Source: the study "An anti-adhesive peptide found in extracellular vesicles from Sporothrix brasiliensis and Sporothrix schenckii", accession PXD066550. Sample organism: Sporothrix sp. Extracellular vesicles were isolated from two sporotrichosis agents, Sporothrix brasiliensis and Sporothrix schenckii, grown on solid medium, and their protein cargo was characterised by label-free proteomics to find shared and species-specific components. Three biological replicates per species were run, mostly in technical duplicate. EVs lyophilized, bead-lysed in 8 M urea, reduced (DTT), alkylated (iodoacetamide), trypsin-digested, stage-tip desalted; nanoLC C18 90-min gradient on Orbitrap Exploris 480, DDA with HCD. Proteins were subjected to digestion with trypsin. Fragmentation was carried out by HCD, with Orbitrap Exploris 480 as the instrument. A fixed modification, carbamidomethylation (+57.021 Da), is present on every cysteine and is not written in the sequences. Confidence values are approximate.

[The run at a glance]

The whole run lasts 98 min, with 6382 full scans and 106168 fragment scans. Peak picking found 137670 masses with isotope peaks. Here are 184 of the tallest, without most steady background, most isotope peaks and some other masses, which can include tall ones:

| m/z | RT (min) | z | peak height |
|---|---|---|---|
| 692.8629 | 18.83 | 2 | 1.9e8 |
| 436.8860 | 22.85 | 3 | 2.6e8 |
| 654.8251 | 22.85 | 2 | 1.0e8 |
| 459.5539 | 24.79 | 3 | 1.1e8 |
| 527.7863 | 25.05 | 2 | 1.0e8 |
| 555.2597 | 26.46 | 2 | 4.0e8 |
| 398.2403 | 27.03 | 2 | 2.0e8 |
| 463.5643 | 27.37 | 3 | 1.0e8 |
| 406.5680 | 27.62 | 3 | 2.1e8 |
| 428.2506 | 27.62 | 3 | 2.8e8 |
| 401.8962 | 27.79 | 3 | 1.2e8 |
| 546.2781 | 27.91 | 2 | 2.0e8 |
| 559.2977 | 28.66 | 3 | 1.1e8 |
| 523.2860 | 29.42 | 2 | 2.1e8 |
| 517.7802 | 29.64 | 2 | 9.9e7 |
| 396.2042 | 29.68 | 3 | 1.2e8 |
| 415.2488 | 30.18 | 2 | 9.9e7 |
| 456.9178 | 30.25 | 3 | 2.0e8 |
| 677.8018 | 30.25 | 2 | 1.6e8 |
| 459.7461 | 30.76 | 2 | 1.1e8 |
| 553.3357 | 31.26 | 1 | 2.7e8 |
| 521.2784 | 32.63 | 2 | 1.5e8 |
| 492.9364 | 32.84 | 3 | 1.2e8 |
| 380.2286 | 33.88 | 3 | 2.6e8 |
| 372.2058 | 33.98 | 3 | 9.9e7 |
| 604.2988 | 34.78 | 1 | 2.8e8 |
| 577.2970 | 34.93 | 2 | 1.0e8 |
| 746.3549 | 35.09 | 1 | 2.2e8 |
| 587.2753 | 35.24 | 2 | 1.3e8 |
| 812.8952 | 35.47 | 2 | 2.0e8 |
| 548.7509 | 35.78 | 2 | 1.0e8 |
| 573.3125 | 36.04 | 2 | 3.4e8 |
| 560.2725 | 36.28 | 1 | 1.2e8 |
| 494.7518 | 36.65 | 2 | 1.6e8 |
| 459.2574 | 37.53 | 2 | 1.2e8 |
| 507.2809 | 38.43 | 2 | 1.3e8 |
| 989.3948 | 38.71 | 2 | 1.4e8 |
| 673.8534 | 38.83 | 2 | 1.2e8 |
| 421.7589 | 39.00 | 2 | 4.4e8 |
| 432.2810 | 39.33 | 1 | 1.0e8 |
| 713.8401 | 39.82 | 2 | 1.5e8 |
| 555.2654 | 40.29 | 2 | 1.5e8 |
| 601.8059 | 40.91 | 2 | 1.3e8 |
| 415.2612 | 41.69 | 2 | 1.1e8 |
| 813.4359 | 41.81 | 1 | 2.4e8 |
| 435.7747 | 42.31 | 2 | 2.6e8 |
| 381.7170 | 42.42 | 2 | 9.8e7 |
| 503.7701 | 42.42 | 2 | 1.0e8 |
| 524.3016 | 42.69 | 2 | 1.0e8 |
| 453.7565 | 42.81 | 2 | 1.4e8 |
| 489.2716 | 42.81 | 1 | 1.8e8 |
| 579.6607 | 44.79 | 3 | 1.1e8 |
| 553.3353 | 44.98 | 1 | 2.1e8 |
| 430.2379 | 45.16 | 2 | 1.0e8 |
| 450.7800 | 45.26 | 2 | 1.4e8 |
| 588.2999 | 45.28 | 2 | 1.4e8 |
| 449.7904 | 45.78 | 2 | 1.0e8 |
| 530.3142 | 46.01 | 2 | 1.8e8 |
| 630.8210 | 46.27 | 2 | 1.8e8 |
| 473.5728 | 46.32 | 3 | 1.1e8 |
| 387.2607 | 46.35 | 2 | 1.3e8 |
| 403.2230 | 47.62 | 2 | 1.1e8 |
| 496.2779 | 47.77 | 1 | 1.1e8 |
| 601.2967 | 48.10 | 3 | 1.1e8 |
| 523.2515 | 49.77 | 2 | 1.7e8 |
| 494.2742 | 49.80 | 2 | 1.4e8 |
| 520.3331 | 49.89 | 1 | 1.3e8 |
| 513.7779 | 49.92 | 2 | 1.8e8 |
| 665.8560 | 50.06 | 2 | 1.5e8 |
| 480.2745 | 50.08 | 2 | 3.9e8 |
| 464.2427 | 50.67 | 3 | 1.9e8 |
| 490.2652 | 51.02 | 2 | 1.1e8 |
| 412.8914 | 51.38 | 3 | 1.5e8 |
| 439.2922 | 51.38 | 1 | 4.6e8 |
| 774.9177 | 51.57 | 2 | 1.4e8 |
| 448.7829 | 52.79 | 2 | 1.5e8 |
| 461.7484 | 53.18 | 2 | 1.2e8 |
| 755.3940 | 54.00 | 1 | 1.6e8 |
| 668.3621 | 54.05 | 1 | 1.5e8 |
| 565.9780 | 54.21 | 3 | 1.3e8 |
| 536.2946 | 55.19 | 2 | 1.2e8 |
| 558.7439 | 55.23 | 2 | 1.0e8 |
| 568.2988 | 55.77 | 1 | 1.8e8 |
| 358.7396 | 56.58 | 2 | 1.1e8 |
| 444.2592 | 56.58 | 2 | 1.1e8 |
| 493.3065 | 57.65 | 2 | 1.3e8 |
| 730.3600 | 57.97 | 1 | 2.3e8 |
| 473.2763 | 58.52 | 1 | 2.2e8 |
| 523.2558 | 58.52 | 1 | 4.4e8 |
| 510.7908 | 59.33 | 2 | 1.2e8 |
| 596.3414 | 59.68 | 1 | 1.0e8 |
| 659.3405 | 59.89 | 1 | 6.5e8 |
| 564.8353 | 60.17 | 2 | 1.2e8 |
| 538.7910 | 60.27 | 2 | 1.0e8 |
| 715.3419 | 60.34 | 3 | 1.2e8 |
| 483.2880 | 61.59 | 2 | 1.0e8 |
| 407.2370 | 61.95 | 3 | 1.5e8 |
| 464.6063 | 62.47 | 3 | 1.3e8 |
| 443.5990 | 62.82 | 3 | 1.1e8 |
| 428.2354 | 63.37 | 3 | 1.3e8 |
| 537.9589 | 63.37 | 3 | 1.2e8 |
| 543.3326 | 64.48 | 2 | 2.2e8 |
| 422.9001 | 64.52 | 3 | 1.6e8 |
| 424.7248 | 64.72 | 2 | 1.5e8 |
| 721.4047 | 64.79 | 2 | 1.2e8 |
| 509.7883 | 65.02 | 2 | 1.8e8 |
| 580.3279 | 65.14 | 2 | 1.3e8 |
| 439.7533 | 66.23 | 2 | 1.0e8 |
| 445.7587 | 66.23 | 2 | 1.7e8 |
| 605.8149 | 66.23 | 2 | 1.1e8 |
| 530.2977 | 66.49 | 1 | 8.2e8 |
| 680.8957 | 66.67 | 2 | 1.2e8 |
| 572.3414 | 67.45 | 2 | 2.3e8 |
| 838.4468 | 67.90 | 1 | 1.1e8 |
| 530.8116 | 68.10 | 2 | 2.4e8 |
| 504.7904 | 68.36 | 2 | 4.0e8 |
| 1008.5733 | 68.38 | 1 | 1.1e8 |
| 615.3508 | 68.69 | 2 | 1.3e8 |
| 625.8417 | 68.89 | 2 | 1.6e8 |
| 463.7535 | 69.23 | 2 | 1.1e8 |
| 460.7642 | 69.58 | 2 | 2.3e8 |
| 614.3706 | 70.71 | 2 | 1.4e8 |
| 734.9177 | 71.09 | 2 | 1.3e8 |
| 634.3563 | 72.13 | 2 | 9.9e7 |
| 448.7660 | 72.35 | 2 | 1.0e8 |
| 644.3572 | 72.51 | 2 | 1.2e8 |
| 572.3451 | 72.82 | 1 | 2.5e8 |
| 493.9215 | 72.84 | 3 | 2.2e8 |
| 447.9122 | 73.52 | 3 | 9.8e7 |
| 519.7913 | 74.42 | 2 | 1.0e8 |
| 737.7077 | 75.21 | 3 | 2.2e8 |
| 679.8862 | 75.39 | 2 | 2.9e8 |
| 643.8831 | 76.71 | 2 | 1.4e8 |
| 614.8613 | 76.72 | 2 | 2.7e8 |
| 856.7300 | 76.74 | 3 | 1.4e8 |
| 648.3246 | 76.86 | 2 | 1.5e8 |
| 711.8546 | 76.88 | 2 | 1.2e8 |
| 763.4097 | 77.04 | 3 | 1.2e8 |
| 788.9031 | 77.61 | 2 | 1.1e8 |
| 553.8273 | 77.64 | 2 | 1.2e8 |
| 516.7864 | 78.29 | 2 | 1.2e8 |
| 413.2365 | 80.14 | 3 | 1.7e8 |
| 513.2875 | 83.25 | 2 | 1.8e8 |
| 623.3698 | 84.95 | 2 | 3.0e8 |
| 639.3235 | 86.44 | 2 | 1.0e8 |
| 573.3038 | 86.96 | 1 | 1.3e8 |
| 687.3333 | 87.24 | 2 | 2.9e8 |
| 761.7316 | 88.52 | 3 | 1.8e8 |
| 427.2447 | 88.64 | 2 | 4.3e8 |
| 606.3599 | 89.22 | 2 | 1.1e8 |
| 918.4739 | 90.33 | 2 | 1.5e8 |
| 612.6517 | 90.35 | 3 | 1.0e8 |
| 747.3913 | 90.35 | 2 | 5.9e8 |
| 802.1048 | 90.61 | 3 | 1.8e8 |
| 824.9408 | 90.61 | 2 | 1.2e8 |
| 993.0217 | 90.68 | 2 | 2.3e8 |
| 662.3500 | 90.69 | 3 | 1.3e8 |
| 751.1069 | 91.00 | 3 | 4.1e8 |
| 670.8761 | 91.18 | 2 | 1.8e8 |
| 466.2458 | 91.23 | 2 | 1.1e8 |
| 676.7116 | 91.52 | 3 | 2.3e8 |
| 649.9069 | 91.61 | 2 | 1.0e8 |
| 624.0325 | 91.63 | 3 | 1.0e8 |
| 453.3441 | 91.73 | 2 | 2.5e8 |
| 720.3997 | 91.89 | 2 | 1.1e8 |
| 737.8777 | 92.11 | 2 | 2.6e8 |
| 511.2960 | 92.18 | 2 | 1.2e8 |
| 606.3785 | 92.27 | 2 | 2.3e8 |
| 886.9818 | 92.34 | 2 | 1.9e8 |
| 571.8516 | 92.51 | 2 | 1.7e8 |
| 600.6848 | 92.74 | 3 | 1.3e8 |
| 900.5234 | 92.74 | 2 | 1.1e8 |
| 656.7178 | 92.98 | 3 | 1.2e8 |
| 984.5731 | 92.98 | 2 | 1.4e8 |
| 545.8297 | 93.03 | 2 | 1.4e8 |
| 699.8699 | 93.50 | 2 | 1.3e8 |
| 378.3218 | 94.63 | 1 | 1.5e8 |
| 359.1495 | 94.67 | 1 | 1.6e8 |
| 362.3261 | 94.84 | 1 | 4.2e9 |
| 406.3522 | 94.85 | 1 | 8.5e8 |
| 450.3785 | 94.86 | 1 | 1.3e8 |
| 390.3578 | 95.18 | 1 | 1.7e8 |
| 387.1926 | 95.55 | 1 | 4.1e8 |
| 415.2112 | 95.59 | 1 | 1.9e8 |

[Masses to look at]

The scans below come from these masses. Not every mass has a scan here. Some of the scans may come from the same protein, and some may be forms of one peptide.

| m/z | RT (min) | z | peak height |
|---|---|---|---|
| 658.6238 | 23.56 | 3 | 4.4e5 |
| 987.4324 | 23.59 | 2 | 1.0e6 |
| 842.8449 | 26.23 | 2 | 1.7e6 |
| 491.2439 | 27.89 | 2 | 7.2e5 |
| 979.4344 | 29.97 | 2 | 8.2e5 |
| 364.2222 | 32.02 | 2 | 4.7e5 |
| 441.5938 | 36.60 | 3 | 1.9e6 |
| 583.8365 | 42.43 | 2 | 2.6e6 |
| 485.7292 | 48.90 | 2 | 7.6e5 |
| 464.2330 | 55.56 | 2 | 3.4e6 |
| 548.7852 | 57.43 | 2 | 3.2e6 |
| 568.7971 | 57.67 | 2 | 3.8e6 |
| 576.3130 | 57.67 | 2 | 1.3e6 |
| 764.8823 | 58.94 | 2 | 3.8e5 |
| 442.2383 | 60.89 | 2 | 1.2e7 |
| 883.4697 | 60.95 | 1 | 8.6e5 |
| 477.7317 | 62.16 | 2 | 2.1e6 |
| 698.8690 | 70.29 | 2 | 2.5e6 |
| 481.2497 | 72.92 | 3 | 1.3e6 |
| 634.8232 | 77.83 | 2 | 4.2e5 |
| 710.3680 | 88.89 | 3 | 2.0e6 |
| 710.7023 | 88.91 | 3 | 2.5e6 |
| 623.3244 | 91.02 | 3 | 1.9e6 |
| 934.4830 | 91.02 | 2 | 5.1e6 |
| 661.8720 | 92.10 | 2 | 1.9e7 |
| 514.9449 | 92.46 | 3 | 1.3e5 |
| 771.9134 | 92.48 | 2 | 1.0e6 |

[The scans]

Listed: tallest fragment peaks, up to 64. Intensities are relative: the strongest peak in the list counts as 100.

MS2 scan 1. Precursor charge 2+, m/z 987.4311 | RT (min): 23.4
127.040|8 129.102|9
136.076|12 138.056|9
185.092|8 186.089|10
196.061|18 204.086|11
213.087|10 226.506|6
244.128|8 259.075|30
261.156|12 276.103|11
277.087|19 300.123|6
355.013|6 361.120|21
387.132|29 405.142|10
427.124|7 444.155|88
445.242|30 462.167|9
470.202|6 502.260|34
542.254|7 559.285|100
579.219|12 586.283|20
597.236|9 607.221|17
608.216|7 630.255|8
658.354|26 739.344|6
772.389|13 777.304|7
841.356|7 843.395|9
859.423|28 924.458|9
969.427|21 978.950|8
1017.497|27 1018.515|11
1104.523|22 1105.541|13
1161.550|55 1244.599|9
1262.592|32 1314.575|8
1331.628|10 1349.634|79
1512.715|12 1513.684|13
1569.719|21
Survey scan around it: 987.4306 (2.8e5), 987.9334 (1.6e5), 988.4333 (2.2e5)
Peak annotations: 129.102: y1-H2O; 136.076: imm(Y); 185.092: internal PS; 186.089: internal QG; 213.087: b2-CH4SO; 244.128: y2-NH3; 259.075: b2-H2O; 261.156: y2; 276.103: internal M[+15.9949]Q; 277.087: b2; 387.132: b3-H2O; 405.142: b3; 444.155: b4-H2O; 445.242: y4; 462.167: b4; 502.260: y5; 542.254: y6-NH3; 559.285: y6; 607.221: b5-H2O; 658.354: y7; 772.389: y8; 859.423: y9; 1017.497: y11; 1104.523: y12; 1161.550: y13; 1244.599: y14-H2O; 1262.592: y14; 1331.628: y15-H2O; 1349.634: y15; 1512.715: y16; 1569.719: y17
First choice: EM[+15.9949]QGYSTGSGTSNVGGPSNK
Match confidence: confident
Source protein: a variant or close relative of RAS1 protein (ras1, A0ABP0CNF4, Sporothrix eucalyptigena)

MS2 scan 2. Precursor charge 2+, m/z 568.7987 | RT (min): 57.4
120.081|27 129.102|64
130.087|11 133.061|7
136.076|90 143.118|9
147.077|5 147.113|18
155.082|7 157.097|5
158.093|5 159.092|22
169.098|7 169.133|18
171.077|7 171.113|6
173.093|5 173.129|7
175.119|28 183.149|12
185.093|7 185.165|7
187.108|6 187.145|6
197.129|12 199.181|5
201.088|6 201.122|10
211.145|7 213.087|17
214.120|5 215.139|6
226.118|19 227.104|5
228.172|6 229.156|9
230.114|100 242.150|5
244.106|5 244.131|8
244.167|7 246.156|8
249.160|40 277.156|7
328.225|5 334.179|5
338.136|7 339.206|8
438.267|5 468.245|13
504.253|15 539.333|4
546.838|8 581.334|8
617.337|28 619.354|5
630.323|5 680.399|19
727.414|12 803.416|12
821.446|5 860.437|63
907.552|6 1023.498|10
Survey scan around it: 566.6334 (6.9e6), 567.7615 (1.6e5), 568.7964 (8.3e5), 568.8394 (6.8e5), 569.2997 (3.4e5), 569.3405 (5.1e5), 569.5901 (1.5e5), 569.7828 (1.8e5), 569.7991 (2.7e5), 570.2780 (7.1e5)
Peak annotations: 136.076: imm(Y); 158.093: y1-NH3; 159.092: imm(W); 175.119: y1; 249.160: a2; 277.156: b2; 334.179: b3; 504.253: y4; 617.337: y5; 803.416: y6; 860.437: y7; 1023.498: y8
First choice: LYGWIQNSR
Match confidence: confident
Source protein: aspartate--tRNA ligase (SEUCBS140593_001181, A0ABP0AW20, Sporothrix eucalyptigena)

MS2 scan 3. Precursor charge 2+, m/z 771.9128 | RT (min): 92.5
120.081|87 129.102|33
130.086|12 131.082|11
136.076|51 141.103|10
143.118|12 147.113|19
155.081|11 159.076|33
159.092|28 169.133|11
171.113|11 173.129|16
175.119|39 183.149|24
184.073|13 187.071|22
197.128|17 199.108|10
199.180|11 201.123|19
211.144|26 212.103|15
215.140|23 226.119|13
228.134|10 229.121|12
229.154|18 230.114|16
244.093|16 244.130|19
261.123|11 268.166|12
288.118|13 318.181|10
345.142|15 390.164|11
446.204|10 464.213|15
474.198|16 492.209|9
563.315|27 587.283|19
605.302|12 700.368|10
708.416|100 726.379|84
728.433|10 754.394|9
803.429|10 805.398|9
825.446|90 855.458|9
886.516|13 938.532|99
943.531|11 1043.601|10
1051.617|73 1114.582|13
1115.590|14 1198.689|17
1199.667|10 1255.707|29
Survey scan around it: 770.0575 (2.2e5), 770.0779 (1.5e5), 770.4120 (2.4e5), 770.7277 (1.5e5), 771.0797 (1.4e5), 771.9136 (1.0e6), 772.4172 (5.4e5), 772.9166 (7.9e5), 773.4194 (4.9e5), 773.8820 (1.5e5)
Peak annotations: 120.081: imm(F); 131.082: a2; 136.076: imm(Y); 159.076: b2; 173.129: internal SI-CO; 175.119: y1; 187.071: internal GE; 197.128: internal IT-H2O; 201.123: internal SI; 215.140: internal IT; 244.093: internal GEG; 288.118: b3; 318.181: internal GFL; 345.142: b4; 464.213: a5; 474.198: b5-H2O; 492.209: b5; 563.315: y5; 587.283: b6-H2O; 700.368: b7-H2O; 726.379: y6; 825.446: y7; 938.532: y8; 1051.617: y9; 1198.689: y10; 1255.707: y11
First choice: TGEGFLLVYSITSR
Match confidence: confident
Source protein: RAS1 protein (ras1, A0ABP0CNF4, Sporothrix eucalyptigena)

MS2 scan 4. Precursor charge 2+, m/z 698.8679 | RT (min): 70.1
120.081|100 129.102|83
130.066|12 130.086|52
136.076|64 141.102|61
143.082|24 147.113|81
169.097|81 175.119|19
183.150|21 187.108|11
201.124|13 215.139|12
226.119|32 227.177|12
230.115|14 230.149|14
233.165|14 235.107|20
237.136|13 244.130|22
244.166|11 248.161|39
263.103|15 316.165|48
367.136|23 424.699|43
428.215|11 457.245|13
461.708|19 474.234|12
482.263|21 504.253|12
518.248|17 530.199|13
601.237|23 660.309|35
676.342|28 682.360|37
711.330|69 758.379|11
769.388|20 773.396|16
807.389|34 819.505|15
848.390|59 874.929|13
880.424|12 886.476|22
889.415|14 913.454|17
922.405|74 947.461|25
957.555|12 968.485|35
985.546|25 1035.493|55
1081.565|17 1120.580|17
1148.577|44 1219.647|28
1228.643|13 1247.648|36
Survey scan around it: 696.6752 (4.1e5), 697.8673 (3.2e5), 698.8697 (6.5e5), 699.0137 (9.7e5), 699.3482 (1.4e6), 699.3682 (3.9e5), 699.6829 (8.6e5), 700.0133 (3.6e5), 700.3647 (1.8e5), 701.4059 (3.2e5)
Peak annotations: 120.081: imm(F); 129.102: y1-H2O; 130.086: y1-NH3; 136.076: imm(Y); 141.102: a2; 147.113: y1; 169.097: b2; 316.165: b3; 457.245: y3; 682.360: y5; 769.388: y6; 880.424: y7-NH3; 968.485: y8; 1081.565: y9; 1228.643: y10
First choice: PAFLAQSPQFYK
Match confidence: confident
Source protein: aspartate--tRNA ligase (SEUCBS140593_001181, A0ABP0AW20, Sporothrix eucalyptigena)

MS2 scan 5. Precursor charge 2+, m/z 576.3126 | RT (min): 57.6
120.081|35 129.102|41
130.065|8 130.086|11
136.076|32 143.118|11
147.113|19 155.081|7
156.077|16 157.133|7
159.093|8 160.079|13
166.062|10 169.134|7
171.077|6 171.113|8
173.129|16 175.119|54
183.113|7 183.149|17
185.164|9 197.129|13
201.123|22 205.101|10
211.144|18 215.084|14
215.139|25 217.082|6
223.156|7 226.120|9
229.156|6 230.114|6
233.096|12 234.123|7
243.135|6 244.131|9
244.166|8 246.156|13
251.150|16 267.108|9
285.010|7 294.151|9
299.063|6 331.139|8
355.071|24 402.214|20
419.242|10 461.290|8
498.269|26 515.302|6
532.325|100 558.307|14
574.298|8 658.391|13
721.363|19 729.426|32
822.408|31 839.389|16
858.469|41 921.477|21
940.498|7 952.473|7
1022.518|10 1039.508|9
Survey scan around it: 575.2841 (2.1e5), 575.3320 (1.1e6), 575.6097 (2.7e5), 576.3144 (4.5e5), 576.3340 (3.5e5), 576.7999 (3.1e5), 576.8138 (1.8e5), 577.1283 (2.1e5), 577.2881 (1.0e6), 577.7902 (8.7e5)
Peak annotations: 129.102: a1; 175.119: y1; 246.156: y2; 498.269: y9++; 658.391: y6; 729.426: y7; 858.469: y8
First choice: [+43.0058]-IHEAGLLEAR
Match confidence: probable
Source protein: aspartate--tRNA ligase (SEUCBS140593_001181, A0ABP0AW20, Sporothrix eucalyptigena)

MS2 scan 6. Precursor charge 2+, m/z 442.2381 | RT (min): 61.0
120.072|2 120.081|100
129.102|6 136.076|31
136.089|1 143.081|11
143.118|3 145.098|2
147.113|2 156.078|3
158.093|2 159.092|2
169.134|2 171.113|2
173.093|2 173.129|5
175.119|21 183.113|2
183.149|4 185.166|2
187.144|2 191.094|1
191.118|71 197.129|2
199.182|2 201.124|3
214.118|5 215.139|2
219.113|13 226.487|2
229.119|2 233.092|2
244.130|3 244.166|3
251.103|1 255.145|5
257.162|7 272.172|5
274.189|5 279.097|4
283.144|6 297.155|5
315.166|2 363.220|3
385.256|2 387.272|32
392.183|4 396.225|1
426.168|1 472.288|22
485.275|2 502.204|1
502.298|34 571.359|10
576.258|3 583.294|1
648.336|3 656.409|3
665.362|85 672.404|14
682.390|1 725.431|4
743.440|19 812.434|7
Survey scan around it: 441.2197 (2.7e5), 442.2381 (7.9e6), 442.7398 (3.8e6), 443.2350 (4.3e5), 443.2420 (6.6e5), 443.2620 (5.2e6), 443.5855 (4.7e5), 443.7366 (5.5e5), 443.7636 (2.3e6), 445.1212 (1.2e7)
Peak annotations: 120.081: imm(F); 136.076: imm(Y); 158.093: y1-NH3; 175.119: y1; 191.118: a2; 201.124: internal DI-CO; 219.113: b2; 229.119: internal DI; 251.103: internal YD-CO; 257.162: y2-NH3; 274.189: y2; 279.097: internal YD; 387.272: y3; 392.183: internal YDI; 426.168: internal FYD; 485.275: y4-NH3; 502.298: y4; 648.336: y5-NH3; 665.362: y5; 812.434: y6
First choice: AFYDIVR
Match confidence: confident
Source protein: RAS1 protein (ras1, A0ABP0CNF4, Sporothrix eucalyptigena)

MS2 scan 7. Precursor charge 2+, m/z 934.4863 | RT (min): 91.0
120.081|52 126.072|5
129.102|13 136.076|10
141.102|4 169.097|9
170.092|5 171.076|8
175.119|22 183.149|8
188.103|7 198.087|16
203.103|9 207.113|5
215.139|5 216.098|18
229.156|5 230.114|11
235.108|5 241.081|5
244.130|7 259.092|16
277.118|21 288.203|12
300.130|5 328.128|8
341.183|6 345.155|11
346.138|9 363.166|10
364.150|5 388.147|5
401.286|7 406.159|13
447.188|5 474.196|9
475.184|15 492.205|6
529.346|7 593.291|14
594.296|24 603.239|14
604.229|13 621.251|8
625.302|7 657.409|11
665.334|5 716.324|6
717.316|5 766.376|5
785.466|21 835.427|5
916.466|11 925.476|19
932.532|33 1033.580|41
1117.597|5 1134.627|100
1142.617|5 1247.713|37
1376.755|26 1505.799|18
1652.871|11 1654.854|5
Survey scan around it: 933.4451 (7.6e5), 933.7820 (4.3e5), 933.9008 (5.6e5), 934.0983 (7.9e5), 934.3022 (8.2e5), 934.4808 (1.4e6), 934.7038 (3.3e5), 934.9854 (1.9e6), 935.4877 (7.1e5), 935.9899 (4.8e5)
Peak annotations: 120.081: imm(F); 175.119: y1; 188.103: a2; 198.087: b2-H2O; 203.103: internal TT; 207.113: internal SF-CO; 215.139: internal IT; 216.098: b2; 235.108: internal SF; 241.081: internal EE-H2O; 259.092: internal EE; 277.118: internal FE; 288.203: y2; 345.155: b3-H2O; 346.138: b3-NH3; 363.166: b3; 364.150: internal SFE; 401.286: y3; 406.159: internal FEE; 474.196: b4-H2O; 475.184: b4-NH3; 492.205: b4; 529.346: y4; 603.239: b5-H2O; 604.229: b5-NH3; 621.251: b5; 657.409: y5; 716.324: b6-H2O; 717.316: b6-NH3; 785.466: y6; 925.476: prec-H2O++; 932.532: y7; 1033.580: y8; 1117.597: y9-NH3; 1134.627: y9; 1247.713: y10; 1376.755: y11; 1505.799: y12; 1652.871: y13
First choice: QSFEEITTFQQQILR
Match confidence: confident
Source protein: RAS1 protein (ras1, A0ABP0CNF4, Sporothrix eucalyptigena)

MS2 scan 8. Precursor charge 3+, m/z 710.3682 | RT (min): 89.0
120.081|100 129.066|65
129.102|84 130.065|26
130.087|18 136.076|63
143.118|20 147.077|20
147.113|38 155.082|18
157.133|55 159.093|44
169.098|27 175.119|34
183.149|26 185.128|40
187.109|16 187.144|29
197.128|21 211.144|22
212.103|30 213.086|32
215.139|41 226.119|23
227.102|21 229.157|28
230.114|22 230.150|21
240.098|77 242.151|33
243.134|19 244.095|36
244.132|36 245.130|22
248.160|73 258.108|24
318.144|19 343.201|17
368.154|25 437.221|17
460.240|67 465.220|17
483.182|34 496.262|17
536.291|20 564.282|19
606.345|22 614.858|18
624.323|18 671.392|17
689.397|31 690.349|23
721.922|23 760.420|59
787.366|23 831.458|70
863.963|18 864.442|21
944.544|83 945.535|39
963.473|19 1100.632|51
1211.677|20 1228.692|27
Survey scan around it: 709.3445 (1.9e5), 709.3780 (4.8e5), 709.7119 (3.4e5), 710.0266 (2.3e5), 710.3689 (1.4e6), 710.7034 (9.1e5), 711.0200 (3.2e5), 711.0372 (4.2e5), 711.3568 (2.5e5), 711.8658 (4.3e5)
Peak annotations: 129.102: y1-H2O; 130.087: y1-NH3; 147.113: y1; 159.093: imm(W); 230.114: a2; 230.150: y2-H2O; 240.098: b2-H2O; 248.160: y2; 258.108: b2; 343.201: internal TIQ; 368.154: b3-H2O; 460.240: y4; 483.182: b4-H2O; 671.392: y13++; 721.922: y14++; 760.420: y7; 831.458: y8; 863.963: y16-NH3++; 944.544: y9; 1100.632: y11; 1228.692: y12
First choice: EQQDWTIQGVLAATKPDTK
Match confidence: confident
Source protein: aspartate--tRNA ligase (SEUCBS140593_001181, A0ABP0AW20, Sporothrix eucalyptigena)

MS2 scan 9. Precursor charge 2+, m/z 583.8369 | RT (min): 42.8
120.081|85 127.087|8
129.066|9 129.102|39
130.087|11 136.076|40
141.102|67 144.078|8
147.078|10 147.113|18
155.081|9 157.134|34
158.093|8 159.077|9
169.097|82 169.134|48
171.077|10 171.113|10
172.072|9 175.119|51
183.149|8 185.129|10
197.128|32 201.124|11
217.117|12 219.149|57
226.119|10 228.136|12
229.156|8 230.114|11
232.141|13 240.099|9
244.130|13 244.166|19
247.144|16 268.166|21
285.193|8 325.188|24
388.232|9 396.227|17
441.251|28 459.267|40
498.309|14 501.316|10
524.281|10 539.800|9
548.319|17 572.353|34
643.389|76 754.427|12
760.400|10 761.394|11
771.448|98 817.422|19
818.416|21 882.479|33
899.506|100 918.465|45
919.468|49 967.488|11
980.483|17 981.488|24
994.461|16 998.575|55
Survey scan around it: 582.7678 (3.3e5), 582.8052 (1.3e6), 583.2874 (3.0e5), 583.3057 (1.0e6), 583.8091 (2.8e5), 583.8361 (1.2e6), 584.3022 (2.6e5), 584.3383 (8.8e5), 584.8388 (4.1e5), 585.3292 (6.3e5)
Peak annotations: 141.102: a2; 157.134: internal AI-CO; 158.093: y1-NH3; 169.097: b2; 169.134: internal PV-CO; 175.119: y1; 185.129: internal AI; 197.128: internal PV; 228.136: internal VQ; 268.166: b3; 325.188: internal PVQ; 388.232: y3; 396.227: b4; 459.267: y4; 524.281: b5; 539.800: y10-NH3++; 548.319: y10++; 572.353: y5; 643.389: y6; 754.427: y7-NH3; 771.448: y7; 882.479: y8-NH3; 899.506: y8; 998.575: y9
First choice: APVQQAIANVR
Match confidence: confident
Source protein: aspartate--tRNA ligase (SEUCBS140593_001181, A0ABP0AW20, Sporothrix eucalyptigena)

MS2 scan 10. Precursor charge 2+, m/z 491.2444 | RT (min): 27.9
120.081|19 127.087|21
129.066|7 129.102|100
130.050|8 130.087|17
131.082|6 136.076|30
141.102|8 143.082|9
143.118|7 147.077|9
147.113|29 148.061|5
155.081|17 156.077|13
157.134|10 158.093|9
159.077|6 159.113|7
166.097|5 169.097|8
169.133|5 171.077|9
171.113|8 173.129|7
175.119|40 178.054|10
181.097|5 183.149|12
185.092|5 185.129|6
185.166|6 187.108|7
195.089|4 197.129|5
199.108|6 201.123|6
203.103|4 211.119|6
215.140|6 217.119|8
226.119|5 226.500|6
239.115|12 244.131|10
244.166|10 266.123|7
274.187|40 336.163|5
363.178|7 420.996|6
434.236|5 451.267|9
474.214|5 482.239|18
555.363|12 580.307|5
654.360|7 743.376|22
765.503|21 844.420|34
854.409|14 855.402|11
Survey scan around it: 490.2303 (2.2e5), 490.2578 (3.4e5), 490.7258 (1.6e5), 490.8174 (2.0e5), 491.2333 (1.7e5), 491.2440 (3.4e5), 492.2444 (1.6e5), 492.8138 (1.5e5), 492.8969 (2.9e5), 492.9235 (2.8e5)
Peak annotations: 136.076: imm(Y); 158.093: y1-NH3; 175.119: y1; 211.119: a2; 239.115: b2; 434.236: y3-NH3; 451.267: y3; 482.239: prec-H2O++; 580.307: y4; 743.376: y5; 844.420: y6
First choice: HTYEYLR
Match confidence: confident
Source protein: Vacuolar protein sorting-associated protein 29 (vps29, A0ABP0C9X1, Sporothrix eucalyptigena)

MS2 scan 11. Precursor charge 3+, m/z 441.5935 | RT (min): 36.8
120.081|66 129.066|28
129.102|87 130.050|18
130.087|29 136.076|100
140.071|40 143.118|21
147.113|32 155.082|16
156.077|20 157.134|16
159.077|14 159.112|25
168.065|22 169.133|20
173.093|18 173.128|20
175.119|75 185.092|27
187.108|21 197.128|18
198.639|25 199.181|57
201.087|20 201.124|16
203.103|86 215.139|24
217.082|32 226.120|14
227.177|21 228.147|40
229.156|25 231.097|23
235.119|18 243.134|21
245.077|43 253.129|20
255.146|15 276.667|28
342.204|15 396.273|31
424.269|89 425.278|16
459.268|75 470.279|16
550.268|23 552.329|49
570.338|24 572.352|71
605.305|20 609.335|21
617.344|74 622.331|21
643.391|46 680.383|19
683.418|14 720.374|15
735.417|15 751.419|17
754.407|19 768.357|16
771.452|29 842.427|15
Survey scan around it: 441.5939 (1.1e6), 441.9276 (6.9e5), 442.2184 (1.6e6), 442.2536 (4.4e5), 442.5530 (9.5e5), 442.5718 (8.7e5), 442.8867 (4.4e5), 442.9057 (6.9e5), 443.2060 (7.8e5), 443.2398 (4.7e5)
Relative to scan 9, the neutral mass is about 156.10 Da heavier. Recurring here: scan 9's y1, y4, y5, y6 and y7. Shifted by that mass: that scan's b3 to 424.269 (b4 here), b4 to 552.329 (b5 here), b5 to 680.383 (b6 here).
Peak annotations: 175.119: y1; 228.147: b2; 276.667: b5++; 396.273: a4; 424.269: b4; 459.268: y4; 552.329: b5; 572.352: y5; 643.391: y6; 680.383: b6; 751.419: b7; 771.452: y7
First choice: RAPVQQAIANVR
Match confidence: confident
Source protein: aspartate--tRNA ligase (SEUCBS140593_001181, A0ABP0AW20, Sporothrix eucalyptigena)

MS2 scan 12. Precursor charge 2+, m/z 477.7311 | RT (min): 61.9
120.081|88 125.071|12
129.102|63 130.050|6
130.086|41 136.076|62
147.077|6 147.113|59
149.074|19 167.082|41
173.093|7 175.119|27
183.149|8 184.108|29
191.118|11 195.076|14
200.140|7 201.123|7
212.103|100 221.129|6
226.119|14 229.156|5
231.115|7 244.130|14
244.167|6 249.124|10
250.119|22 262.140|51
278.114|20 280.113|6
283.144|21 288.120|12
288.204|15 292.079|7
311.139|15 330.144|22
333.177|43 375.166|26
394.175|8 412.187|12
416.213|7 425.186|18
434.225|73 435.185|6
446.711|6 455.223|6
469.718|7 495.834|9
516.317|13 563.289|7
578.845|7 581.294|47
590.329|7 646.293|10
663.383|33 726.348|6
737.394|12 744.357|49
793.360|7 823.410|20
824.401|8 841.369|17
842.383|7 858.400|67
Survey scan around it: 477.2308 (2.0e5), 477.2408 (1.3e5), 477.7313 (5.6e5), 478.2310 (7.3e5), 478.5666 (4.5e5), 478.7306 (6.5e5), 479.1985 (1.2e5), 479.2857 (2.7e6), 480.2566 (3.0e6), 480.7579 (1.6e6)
Peak annotations: 120.081: imm(F); 175.119: y1; 288.204: y2; 292.079: b2; 516.317: y4; 663.383: y5; 823.410: y6
First choice: MCFVELR
Match confidence: probable
Source protein: aspartate--tRNA ligase (SEUCBS140593_001181, A0ABP0AW20, Sporothrix eucalyptigena)

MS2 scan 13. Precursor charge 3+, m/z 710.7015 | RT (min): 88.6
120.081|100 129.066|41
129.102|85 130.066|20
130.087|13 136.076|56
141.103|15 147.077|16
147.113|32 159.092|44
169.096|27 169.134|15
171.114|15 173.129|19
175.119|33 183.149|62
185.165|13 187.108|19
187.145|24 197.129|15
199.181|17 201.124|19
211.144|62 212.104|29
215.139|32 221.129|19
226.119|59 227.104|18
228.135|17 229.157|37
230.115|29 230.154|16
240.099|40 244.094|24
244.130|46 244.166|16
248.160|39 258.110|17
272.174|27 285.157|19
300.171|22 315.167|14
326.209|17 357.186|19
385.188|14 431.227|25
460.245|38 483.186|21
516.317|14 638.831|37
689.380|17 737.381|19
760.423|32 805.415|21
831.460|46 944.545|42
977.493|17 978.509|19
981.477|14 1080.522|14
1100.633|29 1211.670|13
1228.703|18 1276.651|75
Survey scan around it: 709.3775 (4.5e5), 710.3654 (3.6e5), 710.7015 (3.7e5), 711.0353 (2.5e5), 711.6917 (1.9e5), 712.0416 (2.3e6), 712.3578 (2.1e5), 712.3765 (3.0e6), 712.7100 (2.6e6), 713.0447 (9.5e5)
Peak annotations: 129.102: y1-H2O; 130.087: y1-NH3; 147.113: y1; 159.092: imm(W); 226.119: internal AAT-H2O; 230.115: a2; 230.154: y2-H2O; 240.099: b2-H2O; 244.130: internal AAT; 248.160: y2; 258.110: b2; 285.157: internal QGV; 460.245: y4; 483.186: b4-H2O; 689.380: y6; 760.423: y7; 831.460: y8; 944.545: y9; 1100.633: y11; 1211.670: y12-NH3; 1228.703: y12
First choice: EQQDWTIQGVLAATKPDTK via the M+1 peak
Match confidence: confident
Source protein: aspartate--tRNA ligase (SEUCBS140593_001181, A0ABP0AW20, Sporothrix eucalyptigena)

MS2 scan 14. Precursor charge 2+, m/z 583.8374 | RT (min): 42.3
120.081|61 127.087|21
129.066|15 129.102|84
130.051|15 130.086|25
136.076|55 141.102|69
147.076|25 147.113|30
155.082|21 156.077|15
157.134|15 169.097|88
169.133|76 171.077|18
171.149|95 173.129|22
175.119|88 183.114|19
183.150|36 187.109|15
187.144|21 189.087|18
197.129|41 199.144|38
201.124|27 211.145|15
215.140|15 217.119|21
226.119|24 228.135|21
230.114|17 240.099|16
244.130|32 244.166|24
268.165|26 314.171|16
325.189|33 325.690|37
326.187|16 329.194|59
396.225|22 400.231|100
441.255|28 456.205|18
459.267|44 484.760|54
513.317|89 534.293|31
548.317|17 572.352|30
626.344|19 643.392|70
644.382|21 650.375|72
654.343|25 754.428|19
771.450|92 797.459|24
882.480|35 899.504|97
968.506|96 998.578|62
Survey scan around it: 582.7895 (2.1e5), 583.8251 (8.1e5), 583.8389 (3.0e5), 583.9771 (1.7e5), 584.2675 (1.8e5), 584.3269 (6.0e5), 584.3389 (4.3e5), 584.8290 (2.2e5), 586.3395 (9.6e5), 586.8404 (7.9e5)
The same precursor as scan 9. Recurring here: that scan's y1, y4, y5, y6, y7, y8, y9 and y10++.
Peak annotations: 141.102: a2; 169.097: b2; 175.119: y1; 268.165: b3; 325.189: internal PVQ; 396.225: b4; 441.255: y4-H2O; 459.267: y4; 548.317: y10++; 572.352: y5; 643.392: y6; 754.428: y7-NH3; 771.450: y7; 882.480: y8-NH3; 899.504: y8; 998.578: y9
First choice: APVQQAIANVR
Match confidence: confident
Source protein: aspartate--tRNA ligase (SEUCBS140593_001181, A0ABP0AW20, Sporothrix eucalyptigena)

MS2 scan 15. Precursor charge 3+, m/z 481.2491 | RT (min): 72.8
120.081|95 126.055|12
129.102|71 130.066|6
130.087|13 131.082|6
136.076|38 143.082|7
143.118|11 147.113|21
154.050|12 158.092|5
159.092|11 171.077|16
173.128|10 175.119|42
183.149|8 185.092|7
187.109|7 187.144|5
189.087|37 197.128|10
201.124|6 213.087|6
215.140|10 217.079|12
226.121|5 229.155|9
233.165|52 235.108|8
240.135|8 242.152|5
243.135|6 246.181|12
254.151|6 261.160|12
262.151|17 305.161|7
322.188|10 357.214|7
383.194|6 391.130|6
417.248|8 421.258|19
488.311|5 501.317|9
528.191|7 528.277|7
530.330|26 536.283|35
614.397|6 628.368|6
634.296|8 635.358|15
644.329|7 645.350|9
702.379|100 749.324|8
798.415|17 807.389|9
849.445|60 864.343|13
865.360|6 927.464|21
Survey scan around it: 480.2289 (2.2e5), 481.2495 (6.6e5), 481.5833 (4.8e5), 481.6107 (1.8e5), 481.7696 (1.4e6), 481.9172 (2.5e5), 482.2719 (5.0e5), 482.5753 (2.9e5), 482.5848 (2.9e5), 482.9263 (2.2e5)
Peak annotations: 120.081: imm(F); 136.076: imm(Y); 158.092: y1-NH3; 175.119: y1; 189.087: a2; 217.079: b2; 305.161: y2-NH3; 322.188: y2; 421.258: y3; 528.277: y8++; 536.283: y4; 635.358: y5; 644.329: b6; 798.415: y6; 807.389: b7; 927.464: y7
First choice: SEGLKEYVDVFR
Match confidence: confident
Source protein: aspartate--tRNA ligase (SEUCBS140593_001181, A0ABP0AW20, Sporothrix eucalyptigena)

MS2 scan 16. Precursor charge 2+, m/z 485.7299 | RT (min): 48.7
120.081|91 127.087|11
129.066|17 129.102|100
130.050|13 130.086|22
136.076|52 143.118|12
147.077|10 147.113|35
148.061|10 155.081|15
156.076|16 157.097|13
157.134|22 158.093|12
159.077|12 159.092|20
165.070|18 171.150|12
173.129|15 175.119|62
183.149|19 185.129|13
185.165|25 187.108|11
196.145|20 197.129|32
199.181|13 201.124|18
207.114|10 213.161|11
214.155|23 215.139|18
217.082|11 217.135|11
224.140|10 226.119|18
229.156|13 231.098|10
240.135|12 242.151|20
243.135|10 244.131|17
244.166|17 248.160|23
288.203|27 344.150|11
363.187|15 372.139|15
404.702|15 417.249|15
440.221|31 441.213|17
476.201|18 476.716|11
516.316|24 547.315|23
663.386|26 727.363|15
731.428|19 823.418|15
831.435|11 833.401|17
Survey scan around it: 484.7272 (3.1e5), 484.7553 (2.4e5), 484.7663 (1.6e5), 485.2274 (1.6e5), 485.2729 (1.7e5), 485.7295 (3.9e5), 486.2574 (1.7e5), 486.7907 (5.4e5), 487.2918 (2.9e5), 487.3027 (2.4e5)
Compared with scan 12, this peptide measures about 16.00 Da heavier. The peaks in common include that scan's y1, y2, y4, y5 and y6.
Peak annotations: 120.081: imm(F); 158.093: y1-NH3; 175.119: y1; 288.203: y2; 417.249: y3; 516.316: y4; 663.386: y5; 823.418: y6
First choice: M[+15.9949]CFVELR
Match confidence: confident
Source protein: aspartate--tRNA ligase (SEUCBS140593_001181, A0ABP0AW20, Sporothrix eucalyptigena)

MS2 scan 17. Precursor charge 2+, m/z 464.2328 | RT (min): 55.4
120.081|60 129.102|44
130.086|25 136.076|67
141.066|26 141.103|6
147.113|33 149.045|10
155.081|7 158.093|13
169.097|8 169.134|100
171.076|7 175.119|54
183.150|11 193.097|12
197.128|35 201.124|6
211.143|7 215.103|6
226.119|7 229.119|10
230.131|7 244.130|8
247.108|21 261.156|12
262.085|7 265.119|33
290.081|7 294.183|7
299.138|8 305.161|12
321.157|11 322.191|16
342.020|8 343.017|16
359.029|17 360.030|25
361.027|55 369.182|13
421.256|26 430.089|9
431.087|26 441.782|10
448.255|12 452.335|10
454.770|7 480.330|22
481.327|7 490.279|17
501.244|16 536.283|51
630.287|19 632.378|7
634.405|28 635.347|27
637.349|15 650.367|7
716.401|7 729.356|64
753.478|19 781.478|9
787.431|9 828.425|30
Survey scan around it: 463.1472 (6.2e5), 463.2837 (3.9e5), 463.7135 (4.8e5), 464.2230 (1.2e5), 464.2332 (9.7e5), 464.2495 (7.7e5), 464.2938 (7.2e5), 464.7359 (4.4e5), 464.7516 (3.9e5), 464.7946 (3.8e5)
Compared with scan 15, the neutral mass is about 514.27 Da lighter. Recurring here: scan 15's y1, y2, y3, y4 and y5.
Peak annotations: 120.081: imm(F); 136.076: imm(Y); 158.093: y1-NH3; 175.119: y1; 265.119: a2; 305.161: y2-NH3; 322.191: y2; 421.256: y3; 536.283: y4; 635.347: y5
First choice: EYVDVFR
Match confidence: confident
Source protein: aspartate--tRNA ligase (SEUCBS140593_001181, A0ABP0AW20, Sporothrix eucalyptigena)

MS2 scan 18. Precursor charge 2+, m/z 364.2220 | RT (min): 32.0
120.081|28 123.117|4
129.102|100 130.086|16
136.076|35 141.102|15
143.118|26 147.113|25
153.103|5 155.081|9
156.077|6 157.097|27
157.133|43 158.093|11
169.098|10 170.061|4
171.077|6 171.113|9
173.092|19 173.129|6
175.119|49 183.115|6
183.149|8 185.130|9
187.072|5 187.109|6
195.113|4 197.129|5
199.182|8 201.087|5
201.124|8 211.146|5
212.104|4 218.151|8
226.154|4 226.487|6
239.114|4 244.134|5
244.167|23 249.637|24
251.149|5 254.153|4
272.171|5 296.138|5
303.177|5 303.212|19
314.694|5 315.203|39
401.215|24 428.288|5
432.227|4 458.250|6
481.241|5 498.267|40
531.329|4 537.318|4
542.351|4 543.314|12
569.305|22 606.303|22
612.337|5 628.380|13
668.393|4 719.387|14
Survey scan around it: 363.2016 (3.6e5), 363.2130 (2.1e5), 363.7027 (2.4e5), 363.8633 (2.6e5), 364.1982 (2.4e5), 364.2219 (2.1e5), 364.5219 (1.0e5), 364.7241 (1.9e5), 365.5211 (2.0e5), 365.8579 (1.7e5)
Peak annotations: 129.102: y1-H2O; 130.086: y1-NH3; 147.113: y1; 157.133: a2; 185.130: b2; 201.124: y2-NH3; 218.151: y2; 315.203: y3; 428.288: y4; 543.314: y5
First choice: ALDIPAK
Match confidence: probable
Source protein: Vacuolar protein sorting-associated protein 29 (vps29, A0ABP0C9X1, Sporothrix eucalyptigena)

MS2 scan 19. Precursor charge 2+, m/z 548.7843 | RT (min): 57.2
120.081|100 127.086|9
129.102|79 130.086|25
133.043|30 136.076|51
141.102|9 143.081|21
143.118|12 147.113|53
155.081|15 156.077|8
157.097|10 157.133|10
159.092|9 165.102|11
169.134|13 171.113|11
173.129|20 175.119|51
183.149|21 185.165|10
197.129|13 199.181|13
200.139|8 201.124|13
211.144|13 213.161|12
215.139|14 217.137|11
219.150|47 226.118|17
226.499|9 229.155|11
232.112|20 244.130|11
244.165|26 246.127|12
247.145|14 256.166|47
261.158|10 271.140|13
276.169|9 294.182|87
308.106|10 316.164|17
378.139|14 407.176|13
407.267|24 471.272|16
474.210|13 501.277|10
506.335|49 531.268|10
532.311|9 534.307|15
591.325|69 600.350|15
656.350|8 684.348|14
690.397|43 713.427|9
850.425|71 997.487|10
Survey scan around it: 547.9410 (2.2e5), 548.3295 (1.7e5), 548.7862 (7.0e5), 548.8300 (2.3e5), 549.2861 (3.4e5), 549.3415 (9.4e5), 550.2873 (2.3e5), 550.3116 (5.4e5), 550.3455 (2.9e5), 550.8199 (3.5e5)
Peak annotations: 120.081: imm(F); 133.043: imm(C(cam)); 136.076: imm(Y); 175.119: y1; 219.150: a2; 247.145: b2; 407.176: b3; 534.307: y4; 591.325: y5; 690.397: y6; 850.425: y7; 997.487: y8
First choice: VFCVGPVYR
Match confidence: confident
Source protein: aspartate--tRNA ligase (SEUCBS140593_001181, A0ABP0AW20, Sporothrix eucalyptigena)
Likely co-fragmented peptide: GVNILVATPGR [z=2] - 157.097: b2; 271.140: b3; 501.277: y5; 600.350: y6; 713.427: y7

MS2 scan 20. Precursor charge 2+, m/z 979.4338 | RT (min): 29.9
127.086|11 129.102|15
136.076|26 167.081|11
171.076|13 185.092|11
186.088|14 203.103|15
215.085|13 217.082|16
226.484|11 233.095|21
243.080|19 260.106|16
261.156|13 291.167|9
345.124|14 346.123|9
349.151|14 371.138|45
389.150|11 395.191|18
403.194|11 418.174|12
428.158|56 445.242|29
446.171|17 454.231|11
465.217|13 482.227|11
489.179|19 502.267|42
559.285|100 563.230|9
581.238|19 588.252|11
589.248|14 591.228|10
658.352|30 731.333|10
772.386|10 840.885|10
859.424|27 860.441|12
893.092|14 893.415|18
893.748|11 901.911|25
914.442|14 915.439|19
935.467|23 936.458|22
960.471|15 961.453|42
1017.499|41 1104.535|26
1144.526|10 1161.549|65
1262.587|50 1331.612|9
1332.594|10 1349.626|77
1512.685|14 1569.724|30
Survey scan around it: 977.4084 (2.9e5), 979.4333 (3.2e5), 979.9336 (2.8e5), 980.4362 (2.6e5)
Against scan 1, the neutral mass is about 15.99 Da lighter. Shared peaks include that scan's y9, y11, y12, y13, y14, y15, y16 and y17. Moved by the same mass: that scan's b3 to 389.150, b4 to 446.171.
Peak annotations: 129.102: y1-H2O; 136.076: imm(Y); 167.081: internal PS-H2O; 185.092: internal PS; 186.088: internal QG; 233.095: a2; 243.080: b2-H2O; 260.106: internal MQ; 261.156: y2; 349.151: internal QGY; 371.138: b3-H2O; 389.150: b3; 418.174: a4; 428.158: b4-H2O; 445.242: y4; 446.171: b4; 502.267: y5; 559.285: y6; 591.228: b5-H2O; 658.352: y7; 772.386: y8; 840.885: y18-NH3++; 859.424: y9; 960.471: y10; 1017.499: y11; 1104.535: y12; 1144.526: y13-NH3; 1161.549: y13; 1262.587: y14; 1331.612: y15-H2O; 1332.594: y15-NH3; 1349.626: y15; 1512.685: y16; 1569.724: y17
First choice: EMQGYSTGSGTSNVGGPSNK
Match confidence: confident
Source protein: a variant or close relative of RAS1 protein (ras1, A0ABP0CNF4, Sporothrix eucalyptigena)

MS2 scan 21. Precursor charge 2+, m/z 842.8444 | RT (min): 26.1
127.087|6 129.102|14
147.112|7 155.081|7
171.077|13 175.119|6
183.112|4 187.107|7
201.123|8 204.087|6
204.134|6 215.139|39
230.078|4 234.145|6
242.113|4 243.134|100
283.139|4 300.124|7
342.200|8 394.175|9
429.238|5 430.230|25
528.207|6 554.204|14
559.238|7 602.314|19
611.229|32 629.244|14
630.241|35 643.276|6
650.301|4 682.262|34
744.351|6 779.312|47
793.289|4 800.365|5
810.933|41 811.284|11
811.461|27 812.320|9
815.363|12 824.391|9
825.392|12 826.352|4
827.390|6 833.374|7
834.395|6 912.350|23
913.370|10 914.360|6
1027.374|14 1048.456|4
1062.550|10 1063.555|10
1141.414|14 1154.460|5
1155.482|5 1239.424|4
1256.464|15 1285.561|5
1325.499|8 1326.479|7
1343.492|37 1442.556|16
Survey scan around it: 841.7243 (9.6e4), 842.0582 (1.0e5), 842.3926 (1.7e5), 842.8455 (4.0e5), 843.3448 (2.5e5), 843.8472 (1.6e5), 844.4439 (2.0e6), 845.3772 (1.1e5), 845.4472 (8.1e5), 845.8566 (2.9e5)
Peak annotations: 129.102: y1-H2O; 147.112: y1; 187.107: internal VS; 215.139: a2; 230.078: internal DN; 234.145: y2; 243.134: b2; 342.200: b3; 394.175: y3; 429.238: b4; 554.204: y4; 611.229: y5; 682.262: y6; 793.289: y7-H2O; 912.350: y8; 1027.374: y9; 1141.414: y10; 1239.424: y11-NH3; 1256.464: y11; 1325.499: y12-H2O; 1326.479: y12-NH3; 1343.492: y12; 1442.556: y13
First choice: IEVSDNDTEAGCCSK
Match confidence: confident
Source protein: RAS1 protein (ras1, A0ABP0CNF4, Sporothrix eucalyptigena)

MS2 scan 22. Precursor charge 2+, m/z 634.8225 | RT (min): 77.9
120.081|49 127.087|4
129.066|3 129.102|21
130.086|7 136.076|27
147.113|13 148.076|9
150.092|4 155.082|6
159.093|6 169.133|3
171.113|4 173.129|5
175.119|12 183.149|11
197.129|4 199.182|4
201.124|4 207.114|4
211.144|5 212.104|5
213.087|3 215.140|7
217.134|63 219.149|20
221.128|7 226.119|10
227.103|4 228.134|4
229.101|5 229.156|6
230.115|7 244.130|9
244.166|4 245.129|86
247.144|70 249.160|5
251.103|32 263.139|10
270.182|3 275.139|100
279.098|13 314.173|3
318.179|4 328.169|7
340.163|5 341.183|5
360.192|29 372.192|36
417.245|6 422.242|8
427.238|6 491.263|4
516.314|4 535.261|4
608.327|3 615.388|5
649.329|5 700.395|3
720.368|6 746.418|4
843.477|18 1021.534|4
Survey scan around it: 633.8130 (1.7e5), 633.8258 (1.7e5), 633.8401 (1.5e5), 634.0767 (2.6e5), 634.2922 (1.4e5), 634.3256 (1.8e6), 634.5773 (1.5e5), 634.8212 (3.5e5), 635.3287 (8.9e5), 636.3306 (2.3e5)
Peak annotations: 120.081: imm(F); 129.102: y1-H2O; 130.086: y1-NH3; 136.076: imm(Y); 147.113: y1; 244.130: y2-NH3; 251.103: a2; 279.098: b2; 318.179: y3; 328.169: internal PMV; 417.245: y4; 422.242: y8++; 427.238: internal PMVV; 516.314: y5; 615.388: y6; 746.418: y7; 843.477: y8
First choice: DYFPMVVVGNK
Match confidence: confident
Source protein: RAS1 protein (ras1, A0ABP0CNF4, Sporothrix eucalyptigena)

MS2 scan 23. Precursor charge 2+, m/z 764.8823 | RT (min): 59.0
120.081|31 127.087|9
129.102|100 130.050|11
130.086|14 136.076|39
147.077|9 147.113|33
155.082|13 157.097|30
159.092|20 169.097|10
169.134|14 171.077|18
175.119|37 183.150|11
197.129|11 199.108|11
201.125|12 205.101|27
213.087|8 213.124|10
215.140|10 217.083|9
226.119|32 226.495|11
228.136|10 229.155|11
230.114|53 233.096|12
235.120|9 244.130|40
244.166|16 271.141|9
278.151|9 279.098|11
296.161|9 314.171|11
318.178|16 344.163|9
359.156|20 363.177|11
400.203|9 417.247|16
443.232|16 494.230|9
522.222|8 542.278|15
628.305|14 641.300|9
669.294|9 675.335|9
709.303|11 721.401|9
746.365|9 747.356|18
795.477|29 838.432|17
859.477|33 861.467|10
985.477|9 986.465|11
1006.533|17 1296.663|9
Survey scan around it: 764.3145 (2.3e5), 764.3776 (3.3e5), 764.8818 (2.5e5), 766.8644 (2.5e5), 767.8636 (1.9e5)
Peak annotations: 120.081: imm(F); 129.102: y1-H2O; 130.086: y1-NH3; 136.076: imm(Y); 147.113: y1; 226.119: b2-H2O; 244.130: b2; 271.141: internal VGN; 318.178: y3; 344.163: internal PM[+15.9949]V; 359.156: b3; 417.247: y4; 443.232: internal PM[+15.9949]VV; 494.230: a4; 522.222: b4; 669.294: b5; 795.477: y8-CH4SO; 859.477: y8; 1006.533: y9
First choice: DKDYFPM[+15.9949]VVVGNK via the M+1 peak
Match confidence: confident
Source protein: RAS1 protein (ras1, A0ABP0CNF4, Sporothrix eucalyptigena)

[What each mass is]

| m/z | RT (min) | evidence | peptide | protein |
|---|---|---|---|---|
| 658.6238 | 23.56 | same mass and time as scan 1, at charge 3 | EM[+15.9949]QGYSTGSGTSNVGGPSNK | a variant or close relative of ras1 |
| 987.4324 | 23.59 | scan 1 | EM[+15.9949]QGYSTGSGTSNVGGPSNK | a variant or close relative of ras1 |
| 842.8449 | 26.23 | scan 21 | IEVSDNDTEAGCCSK | ras1 |
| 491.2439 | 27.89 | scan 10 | HTYEYLR | vps29 |
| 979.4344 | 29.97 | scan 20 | EMQGYSTGSGTSNVGGPSNK | a variant or close relative of ras1 |
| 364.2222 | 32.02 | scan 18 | ALDIPAK | vps29 |
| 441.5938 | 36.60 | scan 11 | RAPVQQAIANVR | aspartate--tRNA ligase (A0ABP0AW20) |
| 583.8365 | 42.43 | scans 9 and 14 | APVQQAIANVR | aspartate--tRNA ligase (A0ABP0AW20) |
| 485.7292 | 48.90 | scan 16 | M[+15.9949]CFVELR | aspartate--tRNA ligase (A0ABP0AW20) |
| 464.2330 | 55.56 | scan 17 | EYVDVFR | aspartate--tRNA ligase (A0ABP0AW20) |
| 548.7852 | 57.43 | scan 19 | VFCVGPVYR | aspartate--tRNA ligase (A0ABP0AW20) |
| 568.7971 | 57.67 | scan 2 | LYGWIQNSR | aspartate--tRNA ligase (A0ABP0AW20) |
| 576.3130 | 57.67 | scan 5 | [+43.0058]-IHEAGLLEAR | aspartate--tRNA ligase (A0ABP0AW20) |
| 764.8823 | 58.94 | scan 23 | DKDYFPM[+15.9949]VVVGNK via the M+1 peak | ras1 |
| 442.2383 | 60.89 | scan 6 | AFYDIVR | ras1 |
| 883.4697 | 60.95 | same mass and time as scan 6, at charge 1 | AFYDIVR | ras1 |
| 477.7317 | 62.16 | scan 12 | MCFVELR | aspartate--tRNA ligase (A0ABP0AW20) |
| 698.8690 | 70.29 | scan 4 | PAFLAQSPQFYK | aspartate--tRNA ligase (A0ABP0AW20) |
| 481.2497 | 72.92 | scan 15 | SEGLKEYVDVFR | aspartate--tRNA ligase (A0ABP0AW20) |
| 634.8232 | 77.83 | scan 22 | DYFPMVVVGNK | ras1 |
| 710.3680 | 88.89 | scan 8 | EQQDWTIQGVLAATKPDTK | aspartate--tRNA ligase (A0ABP0AW20) |
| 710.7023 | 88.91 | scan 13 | EQQDWTIQGVLAATKPDTK via the M+1 peak | aspartate--tRNA ligase (A0ABP0AW20) |
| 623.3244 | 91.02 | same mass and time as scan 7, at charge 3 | QSFEEITTFQQQILR | ras1 |
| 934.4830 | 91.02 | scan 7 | QSFEEITTFQQQILR | ras1 |
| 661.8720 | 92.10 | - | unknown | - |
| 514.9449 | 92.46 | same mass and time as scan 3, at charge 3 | TGEGFLLVYSITSR | ras1 |
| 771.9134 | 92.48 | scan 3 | TGEGFLLVYSITSR | ras1 |

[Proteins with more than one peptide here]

- Scans 1, 3, 6, 7, 20, 21, 22 and 23: 7 peptides of RAS1 protein (ras1, A0ABP0CNF4, Sporothrix eucalyptigena) or of its close relatives.
- Scans 2, 4, 5, 8, 9, 11, 12, 13, 14, 15, 16, 17 and 19: 10 peptides of aspartate--tRNA ligase (SEUCBS140593_001181, A0ABP0AW20, Sporothrix eucalyptigena). These scans cover residues 126-134, 140-165, 292-303, 347-358, 369-377, 542-551 and 561-572 of its 614 residues.
- Scans 10 and 18: 2 peptides of Vacuolar protein sorting-associated protein 29 (vps29, A0ABP0C9X1, Sporothrix eucalyptigena). These scans cover residues 17-23 and 46-52 of its 205 residues.